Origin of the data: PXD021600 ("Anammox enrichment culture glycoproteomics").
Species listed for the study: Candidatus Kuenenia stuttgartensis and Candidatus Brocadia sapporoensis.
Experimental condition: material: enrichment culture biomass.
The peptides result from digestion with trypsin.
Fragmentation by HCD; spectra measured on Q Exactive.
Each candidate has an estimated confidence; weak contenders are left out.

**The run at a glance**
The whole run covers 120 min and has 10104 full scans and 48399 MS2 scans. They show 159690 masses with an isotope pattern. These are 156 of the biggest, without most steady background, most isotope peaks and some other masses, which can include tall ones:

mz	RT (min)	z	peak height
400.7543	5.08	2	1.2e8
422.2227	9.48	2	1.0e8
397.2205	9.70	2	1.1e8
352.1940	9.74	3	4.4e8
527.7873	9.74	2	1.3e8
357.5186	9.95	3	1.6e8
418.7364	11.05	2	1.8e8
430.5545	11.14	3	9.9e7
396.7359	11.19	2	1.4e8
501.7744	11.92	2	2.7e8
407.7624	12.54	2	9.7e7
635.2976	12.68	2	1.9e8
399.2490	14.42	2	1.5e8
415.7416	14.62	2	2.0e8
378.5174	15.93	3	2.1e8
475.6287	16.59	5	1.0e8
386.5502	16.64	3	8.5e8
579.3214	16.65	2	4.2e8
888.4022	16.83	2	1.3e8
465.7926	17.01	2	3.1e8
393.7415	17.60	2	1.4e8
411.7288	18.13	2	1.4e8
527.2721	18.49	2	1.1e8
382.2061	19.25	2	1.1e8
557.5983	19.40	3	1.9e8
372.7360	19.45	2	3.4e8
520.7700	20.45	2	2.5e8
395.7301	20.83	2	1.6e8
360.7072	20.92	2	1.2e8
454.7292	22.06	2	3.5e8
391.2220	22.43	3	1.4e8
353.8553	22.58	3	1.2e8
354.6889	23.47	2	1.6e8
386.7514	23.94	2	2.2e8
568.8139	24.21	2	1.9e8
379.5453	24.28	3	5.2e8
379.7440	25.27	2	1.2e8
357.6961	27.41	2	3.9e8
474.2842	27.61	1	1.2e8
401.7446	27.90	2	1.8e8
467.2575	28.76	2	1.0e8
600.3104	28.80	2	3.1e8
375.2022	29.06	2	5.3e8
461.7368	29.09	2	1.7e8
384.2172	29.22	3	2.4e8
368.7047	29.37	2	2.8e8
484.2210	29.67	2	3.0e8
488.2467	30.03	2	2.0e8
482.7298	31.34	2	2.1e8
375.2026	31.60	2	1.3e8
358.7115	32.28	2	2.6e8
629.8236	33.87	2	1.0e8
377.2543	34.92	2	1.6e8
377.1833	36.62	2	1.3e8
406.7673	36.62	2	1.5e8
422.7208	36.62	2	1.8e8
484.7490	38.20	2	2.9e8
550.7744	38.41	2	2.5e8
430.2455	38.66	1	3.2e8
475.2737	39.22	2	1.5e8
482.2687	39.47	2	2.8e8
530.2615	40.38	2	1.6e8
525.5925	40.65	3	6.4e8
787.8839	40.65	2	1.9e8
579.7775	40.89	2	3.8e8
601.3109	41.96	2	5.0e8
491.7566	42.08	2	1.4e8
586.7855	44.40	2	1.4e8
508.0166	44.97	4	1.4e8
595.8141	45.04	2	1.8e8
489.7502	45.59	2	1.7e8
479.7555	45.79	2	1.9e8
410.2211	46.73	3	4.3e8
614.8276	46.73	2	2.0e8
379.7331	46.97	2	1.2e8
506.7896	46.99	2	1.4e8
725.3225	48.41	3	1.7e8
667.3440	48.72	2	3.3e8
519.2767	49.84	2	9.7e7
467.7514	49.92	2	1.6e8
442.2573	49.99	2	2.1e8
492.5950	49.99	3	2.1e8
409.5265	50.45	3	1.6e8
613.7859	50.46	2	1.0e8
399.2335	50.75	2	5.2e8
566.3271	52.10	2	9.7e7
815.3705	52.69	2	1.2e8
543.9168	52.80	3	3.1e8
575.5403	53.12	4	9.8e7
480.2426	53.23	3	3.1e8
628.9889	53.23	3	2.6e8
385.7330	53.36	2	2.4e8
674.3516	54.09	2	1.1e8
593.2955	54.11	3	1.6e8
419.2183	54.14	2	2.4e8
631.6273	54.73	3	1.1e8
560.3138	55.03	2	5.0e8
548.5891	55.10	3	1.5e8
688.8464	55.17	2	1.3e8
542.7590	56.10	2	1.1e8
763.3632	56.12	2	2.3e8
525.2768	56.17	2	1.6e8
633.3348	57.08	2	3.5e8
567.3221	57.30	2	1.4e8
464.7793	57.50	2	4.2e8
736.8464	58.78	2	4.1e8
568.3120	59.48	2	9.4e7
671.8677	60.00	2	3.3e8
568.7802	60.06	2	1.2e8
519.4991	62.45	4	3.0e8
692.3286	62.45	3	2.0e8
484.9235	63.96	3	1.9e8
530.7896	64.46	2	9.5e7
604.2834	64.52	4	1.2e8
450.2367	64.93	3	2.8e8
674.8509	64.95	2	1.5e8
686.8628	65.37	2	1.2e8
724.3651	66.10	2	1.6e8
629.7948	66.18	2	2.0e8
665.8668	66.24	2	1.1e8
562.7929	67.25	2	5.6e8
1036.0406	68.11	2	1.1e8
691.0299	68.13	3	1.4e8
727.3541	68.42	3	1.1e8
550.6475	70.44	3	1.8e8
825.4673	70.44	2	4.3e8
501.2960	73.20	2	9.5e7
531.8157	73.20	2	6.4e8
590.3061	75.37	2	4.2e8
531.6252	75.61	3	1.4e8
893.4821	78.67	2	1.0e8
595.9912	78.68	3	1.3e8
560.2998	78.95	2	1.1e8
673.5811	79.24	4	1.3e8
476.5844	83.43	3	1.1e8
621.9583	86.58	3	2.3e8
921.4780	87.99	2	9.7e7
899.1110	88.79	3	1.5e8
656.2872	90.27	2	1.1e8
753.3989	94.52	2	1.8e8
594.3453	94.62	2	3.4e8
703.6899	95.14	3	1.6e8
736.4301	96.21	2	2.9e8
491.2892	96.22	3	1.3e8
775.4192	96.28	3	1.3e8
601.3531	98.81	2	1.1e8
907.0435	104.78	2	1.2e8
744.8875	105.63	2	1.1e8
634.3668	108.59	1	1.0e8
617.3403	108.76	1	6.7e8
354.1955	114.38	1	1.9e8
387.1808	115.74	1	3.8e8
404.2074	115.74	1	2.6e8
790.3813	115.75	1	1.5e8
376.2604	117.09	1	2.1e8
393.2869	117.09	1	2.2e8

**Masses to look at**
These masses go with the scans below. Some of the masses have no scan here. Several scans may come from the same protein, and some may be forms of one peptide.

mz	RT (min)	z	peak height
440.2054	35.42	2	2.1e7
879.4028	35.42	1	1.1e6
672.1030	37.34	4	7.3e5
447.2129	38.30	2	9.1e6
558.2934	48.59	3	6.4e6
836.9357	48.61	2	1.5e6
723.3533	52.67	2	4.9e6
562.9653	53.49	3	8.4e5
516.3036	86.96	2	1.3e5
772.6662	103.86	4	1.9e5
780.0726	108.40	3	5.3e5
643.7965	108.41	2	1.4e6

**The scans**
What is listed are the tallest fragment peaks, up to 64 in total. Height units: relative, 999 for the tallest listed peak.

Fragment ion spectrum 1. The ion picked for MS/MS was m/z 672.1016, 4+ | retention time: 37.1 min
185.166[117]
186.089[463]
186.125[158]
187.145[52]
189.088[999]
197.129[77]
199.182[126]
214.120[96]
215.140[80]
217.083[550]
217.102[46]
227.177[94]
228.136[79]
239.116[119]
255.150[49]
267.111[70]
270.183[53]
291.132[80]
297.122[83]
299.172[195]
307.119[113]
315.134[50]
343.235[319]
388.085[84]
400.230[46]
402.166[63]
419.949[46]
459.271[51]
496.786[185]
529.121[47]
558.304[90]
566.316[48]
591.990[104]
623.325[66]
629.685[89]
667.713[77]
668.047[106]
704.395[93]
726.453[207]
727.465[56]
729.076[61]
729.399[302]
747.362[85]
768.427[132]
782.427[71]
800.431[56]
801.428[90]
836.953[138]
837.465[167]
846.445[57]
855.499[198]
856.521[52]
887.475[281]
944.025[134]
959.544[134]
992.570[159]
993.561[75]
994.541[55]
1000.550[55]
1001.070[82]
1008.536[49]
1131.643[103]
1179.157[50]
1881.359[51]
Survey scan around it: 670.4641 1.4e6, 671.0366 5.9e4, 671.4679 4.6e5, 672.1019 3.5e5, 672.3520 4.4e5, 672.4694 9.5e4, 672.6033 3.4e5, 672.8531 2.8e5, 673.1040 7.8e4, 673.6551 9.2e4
Marked peaks: -
Assignment: no confident match

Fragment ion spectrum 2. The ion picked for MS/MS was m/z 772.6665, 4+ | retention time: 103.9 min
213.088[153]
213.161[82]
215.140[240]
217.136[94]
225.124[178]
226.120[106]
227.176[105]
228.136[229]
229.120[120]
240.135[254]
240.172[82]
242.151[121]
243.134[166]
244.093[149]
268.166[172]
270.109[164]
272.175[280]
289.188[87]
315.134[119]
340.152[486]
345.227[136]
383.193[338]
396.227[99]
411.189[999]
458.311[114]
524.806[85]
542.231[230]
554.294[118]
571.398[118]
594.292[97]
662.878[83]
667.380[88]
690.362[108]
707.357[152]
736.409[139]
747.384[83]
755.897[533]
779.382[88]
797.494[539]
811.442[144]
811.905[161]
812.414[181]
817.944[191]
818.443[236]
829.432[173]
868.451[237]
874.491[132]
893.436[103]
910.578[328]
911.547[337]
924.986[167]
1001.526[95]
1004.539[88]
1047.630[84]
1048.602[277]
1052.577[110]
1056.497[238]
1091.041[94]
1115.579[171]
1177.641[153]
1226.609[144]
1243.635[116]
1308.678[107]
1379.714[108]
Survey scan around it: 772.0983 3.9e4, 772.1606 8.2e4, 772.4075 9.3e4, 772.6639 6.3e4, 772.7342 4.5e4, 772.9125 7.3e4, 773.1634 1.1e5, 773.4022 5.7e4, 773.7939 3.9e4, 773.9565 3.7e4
Marked peaks:
345.227: y_3 +AVR
458.311: y_4 +I
571.398: y_5 +I
797.494: y_7 +PE
911.547: y_8 +N
1048.602: y_9 +H
524.806: y_9²⁺
1177.641: y_10 +E
1308.678: y_11 +M
1379.714: y_12 +A
690.362: y_12²⁺
811.905: y_14²⁺ +NE
868.451: y_15²⁺ +I
924.986: y_16²⁺ +L
811.442: b_8
1052.577: b_10 +IQ
1243.635: y_21-NH3²⁺
240.135: b_2-H2O
667.380: b_12-H2O²⁺
226.120: internal PAG
315.134: internal NEA
554.294: internal PAGTLN
Assignment: EKPAGTLNIQWLINEAMEHNPEIIAVR isolated at M+1 [almost certain, 98%]
From: Heavy metal RND efflux outer membrane protein, CzcC family (czcC_2, A0A2C9CAY7, Kuenenia stuttgartiensis)

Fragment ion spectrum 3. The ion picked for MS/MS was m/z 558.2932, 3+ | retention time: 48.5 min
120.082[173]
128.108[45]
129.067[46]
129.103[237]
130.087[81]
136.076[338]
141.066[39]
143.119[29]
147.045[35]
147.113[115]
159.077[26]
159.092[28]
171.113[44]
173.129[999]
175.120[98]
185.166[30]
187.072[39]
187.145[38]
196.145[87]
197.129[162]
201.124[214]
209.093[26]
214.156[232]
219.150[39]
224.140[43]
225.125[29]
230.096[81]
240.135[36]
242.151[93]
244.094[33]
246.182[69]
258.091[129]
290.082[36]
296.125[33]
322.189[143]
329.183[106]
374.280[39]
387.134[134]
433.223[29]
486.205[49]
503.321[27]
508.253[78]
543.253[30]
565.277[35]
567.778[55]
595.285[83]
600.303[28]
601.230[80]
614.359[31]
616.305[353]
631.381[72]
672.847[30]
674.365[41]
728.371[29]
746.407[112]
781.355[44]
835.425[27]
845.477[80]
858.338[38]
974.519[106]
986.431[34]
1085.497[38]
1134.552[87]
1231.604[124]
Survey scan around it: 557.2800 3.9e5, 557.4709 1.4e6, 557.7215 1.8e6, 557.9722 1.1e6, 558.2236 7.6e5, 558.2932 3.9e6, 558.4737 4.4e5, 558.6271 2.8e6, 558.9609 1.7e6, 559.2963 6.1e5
Marked peaks:
147.113: y_1 +K
246.182: y_2 +V
374.280: y_3 +K
503.321: y_4 +E
631.381: y_5 +Q
746.407: y_6 +D
845.477: y_7 +V
974.519: y_8 +E
1134.552: y_9 +C(cam)
567.778: y_9²⁺
1231.604: y_10 +P
616.305: y_10²⁺
672.847: y_11²⁺ +L
201.124: b_2 +SL
329.183: b_3 +Q
129.103: y_1-H2O
130.087: y_1-NH3
614.359: y_5-NH3
728.371: y_12-NH3²⁺
173.129: a_2
214.156: internal LQ-CO
230.096: internal PC(cam)-CO
242.151: internal LQ
244.094: internal DQ
258.091: internal PC(cam)
290.082: internal C(cam)E
387.134: internal PC(cam)E
486.205: internal PC(cam)EV
601.230: internal PC(cam)EVD
Assignment: SLQLPC(cam)EVDQEKVK [almost certain, 99%]
From: Small heat shock protein C2 (hspC, Q1Q416, Kuenenia stuttgartiensis)

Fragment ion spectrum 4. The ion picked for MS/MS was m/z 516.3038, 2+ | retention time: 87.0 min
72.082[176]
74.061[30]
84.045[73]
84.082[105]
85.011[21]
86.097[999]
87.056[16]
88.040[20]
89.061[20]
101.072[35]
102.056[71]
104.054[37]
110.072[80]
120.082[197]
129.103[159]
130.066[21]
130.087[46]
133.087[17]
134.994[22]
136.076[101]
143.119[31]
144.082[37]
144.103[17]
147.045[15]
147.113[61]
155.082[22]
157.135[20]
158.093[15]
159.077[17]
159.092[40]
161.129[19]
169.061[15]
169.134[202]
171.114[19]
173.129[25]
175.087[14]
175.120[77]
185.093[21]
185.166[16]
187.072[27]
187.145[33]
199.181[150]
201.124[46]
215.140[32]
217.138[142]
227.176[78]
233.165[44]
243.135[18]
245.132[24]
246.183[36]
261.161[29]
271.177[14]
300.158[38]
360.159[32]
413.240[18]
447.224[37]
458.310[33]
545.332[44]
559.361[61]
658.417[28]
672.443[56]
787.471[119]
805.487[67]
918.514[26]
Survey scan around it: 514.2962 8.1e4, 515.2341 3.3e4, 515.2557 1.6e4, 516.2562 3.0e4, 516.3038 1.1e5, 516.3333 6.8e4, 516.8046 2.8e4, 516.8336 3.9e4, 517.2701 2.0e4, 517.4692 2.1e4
Marked peaks:
175.120: y_1 +R
458.310: y_4 +GLL
559.361: y_5 +T
672.443: y_6 +I
787.471: y_7 +D
918.514: y_8 +M
245.132: b_2 +LM
360.159: b_3 +D
158.093: y_1-NH3
271.177: y_2-NH3
217.138: a_2
74.061: imm(T)
86.097: imm(L/I)
88.040: imm(D)
104.054: imm(M)
Assignment: LMDITGLLR [almost certain, 99%]
From: STAS domain-containing protein (KsCSTR_10850, Q1PYK9, Kuenenia stuttgartiensis)

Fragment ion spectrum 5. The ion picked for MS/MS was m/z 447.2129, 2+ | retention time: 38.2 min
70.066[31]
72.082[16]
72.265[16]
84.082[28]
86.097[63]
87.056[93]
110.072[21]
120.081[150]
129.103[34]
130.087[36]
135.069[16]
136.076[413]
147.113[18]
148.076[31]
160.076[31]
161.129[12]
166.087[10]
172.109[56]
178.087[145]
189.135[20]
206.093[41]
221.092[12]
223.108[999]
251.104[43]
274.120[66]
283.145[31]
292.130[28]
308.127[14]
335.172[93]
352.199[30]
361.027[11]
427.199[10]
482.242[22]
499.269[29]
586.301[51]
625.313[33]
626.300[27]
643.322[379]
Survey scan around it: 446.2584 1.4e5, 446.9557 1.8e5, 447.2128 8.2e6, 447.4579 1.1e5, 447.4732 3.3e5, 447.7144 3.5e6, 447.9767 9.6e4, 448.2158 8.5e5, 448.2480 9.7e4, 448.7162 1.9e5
Marked peaks:
189.135: y_1 +R(me)
352.199: y_2 +Y
499.269: y_3 +F
586.301: y_4 +S
643.322: y_5 +G
251.104: b_2 +SY
308.127: b_3 +G
172.109: y_1-NH3
335.172: y_2-NH3
482.242: y_3-NH3
625.313: y_5-H2O
626.300: y_5-NH3
223.108: a_2
221.092: internal YG
274.120: internal GSF-H2O
292.130: internal GSF
120.081: imm(F)
136.076: imm(Y)
Assignment: SYGSFYR(me) [highly likely, 90%]
From: Small heat shock protein C2 (hspC, Q1Q416, Kuenenia stuttgartiensis)

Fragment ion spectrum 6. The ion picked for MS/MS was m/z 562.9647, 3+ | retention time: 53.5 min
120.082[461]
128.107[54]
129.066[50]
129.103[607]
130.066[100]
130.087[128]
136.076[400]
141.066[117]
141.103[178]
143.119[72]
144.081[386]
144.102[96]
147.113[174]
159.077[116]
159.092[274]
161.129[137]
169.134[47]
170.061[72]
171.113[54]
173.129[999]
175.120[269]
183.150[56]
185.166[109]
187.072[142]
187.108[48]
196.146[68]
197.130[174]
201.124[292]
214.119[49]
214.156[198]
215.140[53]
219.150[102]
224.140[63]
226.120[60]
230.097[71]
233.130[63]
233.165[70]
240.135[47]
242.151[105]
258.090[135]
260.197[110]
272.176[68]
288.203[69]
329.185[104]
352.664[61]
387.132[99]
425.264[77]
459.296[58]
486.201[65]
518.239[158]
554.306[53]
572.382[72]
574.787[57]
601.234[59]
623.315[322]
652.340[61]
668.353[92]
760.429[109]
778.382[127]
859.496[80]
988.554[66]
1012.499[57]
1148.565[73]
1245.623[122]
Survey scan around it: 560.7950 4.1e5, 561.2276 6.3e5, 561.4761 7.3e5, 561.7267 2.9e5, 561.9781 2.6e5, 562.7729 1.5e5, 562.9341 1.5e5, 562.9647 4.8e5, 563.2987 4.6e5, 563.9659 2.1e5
Marked peaks:
147.113: y_1 +K
760.429: y_6
859.496: y_7 +V
1148.565: y_9 +C(cam)E
574.787: y_9²⁺
1245.623: y_10 +P
623.315: y_10²⁺
201.124: b_2 +SL
329.185: b_3 +Q
129.103: y_1-H2O
130.087: y_1-NH3
173.129: a_2
601.234: internal PC(cam)EVD
Assignment: SLQLPC(cam)EVDQE(me)KVK [about even, 40%]; alternatively SLQLPC(cam)EVD(me)QEKVK [less likely, 20%]; alternatively SLQLPC(cam)EVDQEK(me)VK [less likely, 20%]
Same sequence; the site is what is uncertain.
From: Small heat shock protein C2 (hspC, Q1Q416, Kuenenia stuttgartiensis), if the peptide is right

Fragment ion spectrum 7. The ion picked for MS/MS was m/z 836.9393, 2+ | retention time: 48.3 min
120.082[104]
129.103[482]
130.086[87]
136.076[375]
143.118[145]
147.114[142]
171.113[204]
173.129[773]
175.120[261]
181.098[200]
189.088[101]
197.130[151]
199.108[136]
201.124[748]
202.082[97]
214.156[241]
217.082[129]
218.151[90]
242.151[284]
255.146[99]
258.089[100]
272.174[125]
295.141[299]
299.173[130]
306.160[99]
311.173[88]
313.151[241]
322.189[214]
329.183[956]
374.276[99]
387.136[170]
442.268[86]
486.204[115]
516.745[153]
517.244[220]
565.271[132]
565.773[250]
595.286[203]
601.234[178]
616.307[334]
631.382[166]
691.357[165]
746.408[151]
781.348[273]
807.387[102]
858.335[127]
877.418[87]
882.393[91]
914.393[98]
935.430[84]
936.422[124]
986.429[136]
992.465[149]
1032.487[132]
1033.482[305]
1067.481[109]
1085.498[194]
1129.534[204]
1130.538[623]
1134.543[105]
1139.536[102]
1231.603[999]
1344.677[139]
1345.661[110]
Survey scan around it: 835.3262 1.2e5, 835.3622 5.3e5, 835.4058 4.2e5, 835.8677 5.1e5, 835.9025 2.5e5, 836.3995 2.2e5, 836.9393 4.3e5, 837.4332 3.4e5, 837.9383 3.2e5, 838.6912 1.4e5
The same neutral mass as scan 3, in a different charge state and at about the same time. Recurring here: scan 3's b_3, y_1, y_3, y_5, y_6, y_9, y_10 and y_10²⁺.
Marked peaks:
147.114: y_1 +K
374.276: y_3 +KV
631.382: y_5 +QE
746.408: y_6 +D
1134.543: y_9 +C(cam)EV
1231.603: y_10 +P
616.307: y_10²⁺
1344.677: y_11 +L
201.124: b_2 +SL
329.183: b_3 +Q
442.268: b_4 +L
129.103: y_1-H2O
130.086: y_1-NH3
311.173: b_3-H2O
173.129: a_2
387.136: internal PC(cam)E
486.204: internal PC(cam)EV
601.234: internal PC(cam)EVD
Assignment: SLQLPC(cam)EVDQEKVK [almost certain, 99%]
From: Small heat shock protein C2 (hspC, Q1Q416, Kuenenia stuttgartiensis)

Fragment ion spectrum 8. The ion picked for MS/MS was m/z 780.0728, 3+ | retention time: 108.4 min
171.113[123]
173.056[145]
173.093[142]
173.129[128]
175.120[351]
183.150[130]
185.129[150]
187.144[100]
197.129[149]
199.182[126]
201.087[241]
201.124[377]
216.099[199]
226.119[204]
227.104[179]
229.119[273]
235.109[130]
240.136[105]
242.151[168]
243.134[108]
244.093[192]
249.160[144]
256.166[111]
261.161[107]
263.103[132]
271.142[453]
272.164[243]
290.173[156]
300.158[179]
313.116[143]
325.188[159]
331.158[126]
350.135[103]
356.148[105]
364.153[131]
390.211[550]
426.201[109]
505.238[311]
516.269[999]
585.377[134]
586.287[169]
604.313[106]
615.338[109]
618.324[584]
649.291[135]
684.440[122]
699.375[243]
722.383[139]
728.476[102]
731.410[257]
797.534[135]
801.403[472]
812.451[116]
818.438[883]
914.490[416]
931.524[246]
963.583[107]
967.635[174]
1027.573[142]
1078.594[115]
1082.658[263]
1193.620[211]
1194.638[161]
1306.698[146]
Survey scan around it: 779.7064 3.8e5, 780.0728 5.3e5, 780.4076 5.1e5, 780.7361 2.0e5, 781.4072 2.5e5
Marked peaks:
175.120: y_1 +R
390.211: y_3 +SQ
505.238: y_4 +D
618.324: y_5 +I
731.410: y_6 +L
818.438: y_7 +S
931.524: y_8 +L
1078.594: y_9 +F
1193.620: y_10 +D
1306.698: y_11 +I
271.142: b_3 +AAQ
604.313: b_6 +IGY
914.490: y_8-NH3
300.158: internal ADI
350.135: internal GYE
364.153: internal YEA
Assignment: AAQIGYEADIIDFLSLIDSQR [almost certain, 99%]
From: Heavy metal RND efflux outer membrane protein, CzcC family (czcC_2, A0A2C9CAY7, Kuenenia stuttgartiensis)

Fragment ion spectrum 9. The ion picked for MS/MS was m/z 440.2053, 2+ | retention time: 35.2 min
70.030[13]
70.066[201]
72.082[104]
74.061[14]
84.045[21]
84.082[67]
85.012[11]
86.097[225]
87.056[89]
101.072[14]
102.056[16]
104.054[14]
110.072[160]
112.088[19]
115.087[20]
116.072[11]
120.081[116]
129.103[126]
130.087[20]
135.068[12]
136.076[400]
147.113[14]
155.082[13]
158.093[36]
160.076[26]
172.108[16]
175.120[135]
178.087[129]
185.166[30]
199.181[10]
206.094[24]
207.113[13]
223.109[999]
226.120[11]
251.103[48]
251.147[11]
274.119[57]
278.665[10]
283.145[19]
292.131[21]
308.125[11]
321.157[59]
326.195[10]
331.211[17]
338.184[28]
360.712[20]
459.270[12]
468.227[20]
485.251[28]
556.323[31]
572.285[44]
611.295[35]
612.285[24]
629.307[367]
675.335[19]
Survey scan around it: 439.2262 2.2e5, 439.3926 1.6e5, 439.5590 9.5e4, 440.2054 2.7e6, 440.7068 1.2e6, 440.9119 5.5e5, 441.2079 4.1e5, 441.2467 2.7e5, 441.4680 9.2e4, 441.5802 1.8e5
Relative to scan 5, this peptide measures about 14.02 Da lighter. Recurring here: that scan's b_2 and b_3. Moved by the same mass: that scan's y_1 to 175.120, y_2 to 338.184, y_3 to 485.251, y_4 to 572.285, y_5 to 629.307.
Marked peaks:
175.120: y_1 +R
338.184: y_2 +Y
485.251: y_3 +F
572.285: y_4 +S
629.307: y_5 +G
251.103: b_2 +SY
308.125: b_3 +G
158.093: y_1-NH3
321.157: y_2-NH3
468.227: y_3-NH3
611.295: y_5-H2O
612.285: y_5-NH3
223.109: a_2
274.119: internal GSF-H2O
292.131: internal GSF
112.088: imm(R-NH3)
120.081: imm(F)
136.076: imm(Y)
Assignment: SYGSFYR [almost certain, 99%]
From: Small heat shock protein C2 (hspC, Q1Q416, Kuenenia stuttgartiensis)

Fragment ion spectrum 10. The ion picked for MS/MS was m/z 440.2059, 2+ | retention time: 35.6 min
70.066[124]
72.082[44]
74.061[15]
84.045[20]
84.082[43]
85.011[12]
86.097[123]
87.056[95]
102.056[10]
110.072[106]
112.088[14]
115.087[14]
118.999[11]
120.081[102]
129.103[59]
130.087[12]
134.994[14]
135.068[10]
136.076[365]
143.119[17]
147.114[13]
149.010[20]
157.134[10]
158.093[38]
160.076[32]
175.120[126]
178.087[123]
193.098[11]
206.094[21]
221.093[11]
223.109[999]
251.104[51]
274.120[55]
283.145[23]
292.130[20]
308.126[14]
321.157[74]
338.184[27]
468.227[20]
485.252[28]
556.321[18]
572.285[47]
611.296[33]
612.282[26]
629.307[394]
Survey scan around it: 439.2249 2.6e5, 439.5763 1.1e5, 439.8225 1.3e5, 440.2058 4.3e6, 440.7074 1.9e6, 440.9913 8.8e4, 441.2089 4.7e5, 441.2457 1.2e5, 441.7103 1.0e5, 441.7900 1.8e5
Same precursor as scan 9 and at about the same time. Shared peaks include scan 9's b_2, b_3, y_1, y_2, y_3, y_4 and y_5.
Marked peaks:
175.120: y_1 +R
338.184: y_2 +Y
485.252: y_3 +F
572.285: y_4 +S
629.307: y_5 +G
251.104: b_2 +SY
308.126: b_3 +G
158.093: y_1-NH3
321.157: y_2-NH3
468.227: y_3-NH3
611.296: y_5-H2O
612.282: y_5-NH3
223.109: a_2
193.098: internal YG-CO
221.093: internal YG
274.120: internal GSF-H2O
292.130: internal GSF
112.088: imm(R-NH3)
120.081: imm(F)
136.076: imm(Y)
Assignment: SYGSFYR [almost certain, 99%]
From: Small heat shock protein C2 (hspC, Q1Q416, Kuenenia stuttgartiensis)

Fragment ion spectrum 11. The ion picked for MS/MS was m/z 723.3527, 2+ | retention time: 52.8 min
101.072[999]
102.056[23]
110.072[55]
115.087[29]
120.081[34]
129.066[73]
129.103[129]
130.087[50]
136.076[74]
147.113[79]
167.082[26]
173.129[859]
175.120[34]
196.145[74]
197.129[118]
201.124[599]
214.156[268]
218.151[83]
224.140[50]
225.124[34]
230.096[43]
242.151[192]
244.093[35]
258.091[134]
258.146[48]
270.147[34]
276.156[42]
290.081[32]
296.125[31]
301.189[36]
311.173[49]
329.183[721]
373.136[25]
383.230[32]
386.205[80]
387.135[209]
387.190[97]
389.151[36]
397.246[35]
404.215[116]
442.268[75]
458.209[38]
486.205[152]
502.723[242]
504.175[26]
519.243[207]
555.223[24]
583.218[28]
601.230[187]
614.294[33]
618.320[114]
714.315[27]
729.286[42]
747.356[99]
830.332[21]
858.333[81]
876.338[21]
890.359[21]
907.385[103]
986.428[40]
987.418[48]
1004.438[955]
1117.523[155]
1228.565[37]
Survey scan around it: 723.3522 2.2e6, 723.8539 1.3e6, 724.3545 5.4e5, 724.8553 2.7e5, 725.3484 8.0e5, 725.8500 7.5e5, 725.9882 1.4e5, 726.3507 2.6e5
Compared with scan 3, this peptide measures about 227.17 Da lighter. The peaks in common include scan 3's b_2, b_3 and y_1. Moved by the same mass: that scan's y_4 to 276.156 (y_2 here), y_5 to 404.215 (y_3 here), y_6 to 519.243 (y_4 here), y_8 to 747.356 (y_6 here), y_9 to 907.385 (y_7 here).
Marked peaks:
147.113: y_1 +K
276.156: y_2 +E
404.215: y_3 +Q
519.243: y_4 +D
747.356: y_6 +EV
907.385: y_7 +C(cam)
1004.438: y_8 +P
502.723: y_8²⁺
1117.523: y_9 +L
201.124: b_2 +SL
329.183: b_3 +Q
442.268: b_4 +L
129.103: y_1-H2O
130.087: y_1-NH3
258.146: y_2-H2O
386.205: y_3-H2O
387.190: y_3-NH3
890.359: y_7-NH3
986.428: y_8-H2O
987.418: y_8-NH3
1228.565: y_10-NH3
614.294: y_10-H2O²⁺
311.173: b_3-H2O
173.129: a_2
301.189: a_3
214.156: internal LQ-CO
230.096: internal PC(cam)-CO
242.151: internal LQ
244.093: internal DQ
258.091: internal PC(cam)
290.081: internal C(cam)E
373.136: internal DQE
387.135: internal PC(cam)E
389.151: internal C(cam)EV
486.205: internal PC(cam)EV
504.175: internal C(cam)EVD
601.230: internal PC(cam)EVD
729.286: internal PC(cam)EVDQ
101.072: imm(Q)
102.056: imm(E)
Assignment: SLQLPC(cam)EVDQEK [almost certain, 99%]
From: Small heat shock protein C2 (hspC, Q1Q416, Kuenenia stuttgartiensis)

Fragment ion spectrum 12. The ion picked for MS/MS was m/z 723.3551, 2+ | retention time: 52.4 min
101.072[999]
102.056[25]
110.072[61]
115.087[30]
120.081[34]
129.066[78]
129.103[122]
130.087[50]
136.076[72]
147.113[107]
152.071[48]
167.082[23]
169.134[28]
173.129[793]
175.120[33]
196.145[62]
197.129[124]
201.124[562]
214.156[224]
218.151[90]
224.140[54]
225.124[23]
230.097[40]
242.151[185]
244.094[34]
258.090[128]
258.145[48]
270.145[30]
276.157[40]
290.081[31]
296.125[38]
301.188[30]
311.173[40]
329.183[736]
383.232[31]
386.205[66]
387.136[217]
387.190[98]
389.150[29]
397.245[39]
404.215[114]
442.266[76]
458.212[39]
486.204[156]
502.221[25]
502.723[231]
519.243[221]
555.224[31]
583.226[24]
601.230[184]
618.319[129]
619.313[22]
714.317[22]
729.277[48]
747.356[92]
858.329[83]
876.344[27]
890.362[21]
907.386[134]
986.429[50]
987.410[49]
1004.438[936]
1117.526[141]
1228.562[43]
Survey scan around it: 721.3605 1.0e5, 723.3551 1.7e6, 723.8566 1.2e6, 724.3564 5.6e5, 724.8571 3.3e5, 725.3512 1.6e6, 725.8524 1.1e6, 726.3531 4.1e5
Same precursor as scan 11 and at about the same time. Shared peaks include scan 11's y_2, y_3, y_4, y_6, y_7, y_8, y_8²⁺ and y_9.
Marked peaks:
147.113: y_1 +K
276.157: y_2 +E
404.215: y_3 +Q
519.243: y_4 +D
747.356: y_6 +EV
907.386: y_7 +C(cam)
1004.438: y_8 +P
502.723: y_8²⁺
1117.526: y_9 +L
201.124: b_2 +SL
329.183: b_3 +Q
442.266: b_4 +L
129.103: y_1-H2O
130.087: y_1-NH3
258.145: y_2-H2O
386.205: y_3-H2O
387.190: y_3-NH3
502.221: y_4-NH3
890.362: y_7-NH3
986.429: y_8-H2O
987.410: y_8-NH3
1228.562: y_10-NH3
311.173: b_3-H2O
173.129: a_2
301.188: a_3
214.156: internal LQ-CO
230.097: internal PC(cam)-CO
242.151: internal LQ
244.094: internal DQ
258.090: internal PC(cam)
290.081: internal C(cam)E
387.136: internal PC(cam)E
389.150: internal C(cam)EV
486.204: internal PC(cam)EV
601.230: internal PC(cam)EVD
101.072: imm(Q)
102.056: imm(E)
Assignment: SLQLPC(cam)EVDQEK [almost certain, 99%]
From: Small heat shock protein C2 (hspC, Q1Q416, Kuenenia stuttgartiensis)

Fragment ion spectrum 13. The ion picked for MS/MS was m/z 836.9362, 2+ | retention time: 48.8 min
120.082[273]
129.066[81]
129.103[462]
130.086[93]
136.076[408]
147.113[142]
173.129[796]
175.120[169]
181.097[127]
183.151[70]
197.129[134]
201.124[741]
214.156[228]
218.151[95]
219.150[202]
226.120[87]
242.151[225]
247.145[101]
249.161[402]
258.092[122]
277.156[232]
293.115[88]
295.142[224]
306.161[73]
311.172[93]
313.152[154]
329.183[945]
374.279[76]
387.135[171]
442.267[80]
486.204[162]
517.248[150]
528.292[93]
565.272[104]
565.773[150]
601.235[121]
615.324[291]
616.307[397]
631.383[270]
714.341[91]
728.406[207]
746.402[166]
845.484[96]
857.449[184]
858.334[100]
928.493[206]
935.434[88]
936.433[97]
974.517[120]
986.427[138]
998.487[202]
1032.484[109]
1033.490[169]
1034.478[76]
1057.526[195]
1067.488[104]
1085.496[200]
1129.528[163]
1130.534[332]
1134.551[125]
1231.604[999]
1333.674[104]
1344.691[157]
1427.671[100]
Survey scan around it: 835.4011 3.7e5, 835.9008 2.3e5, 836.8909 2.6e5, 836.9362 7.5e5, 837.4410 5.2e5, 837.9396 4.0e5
The same neutral mass as scan 3, in a different charge state and at about the same time. Shared peaks include scan 3's y_3, y_5, y_6, y_7, y_8, y_9, y_10 and y_10²⁺.
Marked peaks:
147.113: y_1 +K
374.279: y_3 +KV
631.383: y_5 +QE
746.402: y_6 +D
845.484: y_7 +V
974.517: y_8 +E
1134.551: y_9 +C(cam)
1231.604: y_10 +P
616.307: y_10²⁺
1344.691: y_11 +L
201.124: b_2 +SL
329.183: b_3 +Q
442.267: b_4 +L
1427.671: b_12
714.341: b_12²⁺
129.103: y_1-H2O
130.086: y_1-NH3
728.406: y_6-H2O
311.172: b_3-H2O
173.129: a_2
214.156: internal LQ-CO
242.151: internal LQ
258.092: internal PC(cam)
387.135: internal PC(cam)E
486.204: internal PC(cam)EV
601.235: internal PC(cam)EVD
Assignment: SLQLPC(cam)EVDQEKVK [almost certain, 99%]
From: Small heat shock protein C2 (hspC, Q1Q416, Kuenenia stuttgartiensis)

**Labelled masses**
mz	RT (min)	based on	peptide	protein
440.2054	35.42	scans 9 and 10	SYGSFYR	hspC
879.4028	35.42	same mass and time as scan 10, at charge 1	SYGSFYR	hspC
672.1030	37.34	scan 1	unknown	-
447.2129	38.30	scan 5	SYGSFYR(me)	hspC
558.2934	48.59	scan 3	SLQLPC(cam)EVDQEKVK	hspC
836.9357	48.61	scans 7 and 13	SLQLPC(cam)EVDQEKVK	hspC
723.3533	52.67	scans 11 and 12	SLQLPC(cam)EVDQEK	hspC
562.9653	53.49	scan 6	SLQLPC(cam)EVDQE(me)KVK (only a guess)	hspC, if the peptide is right
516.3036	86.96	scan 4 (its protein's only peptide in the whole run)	LMDITGLLR	STAS domain-containing protein (Q1PYK9) (rests on one peptide)
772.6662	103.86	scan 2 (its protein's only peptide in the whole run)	EKPAGTLNIQWLINEAMEHNPEIIAVR isolated at M+1	Heavy metal RND efflux outer membrane protein, CzcC family (A0A2C9CAY7) (rests on one peptide)
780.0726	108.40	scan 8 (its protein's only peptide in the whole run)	AAQIGYEADIIDFLSLIDSQR	Heavy metal RND efflux outer membrane protein, CzcC family (A0A2C9CAY7) (rests on one peptide)
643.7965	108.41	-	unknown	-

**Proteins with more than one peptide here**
- Scans 2 and 8: 2 peptides of Heavy metal RND efflux outer membrane protein, CzcC family (czcC_2, A0A2C9CAY7, Kuenenia stuttgartiensis). These scans cover residues 52-78 and 396-416 of its 449 residues.
- Scans 3, 5, 7, 9, 10, 11, 12 and 13: 3 peptides of Small heat shock protein C2 (hspC, Q1Q416, Kuenenia stuttgartiensis). These scans cover residues 118-138 of its 168 residues. Scan 6 may belong here too.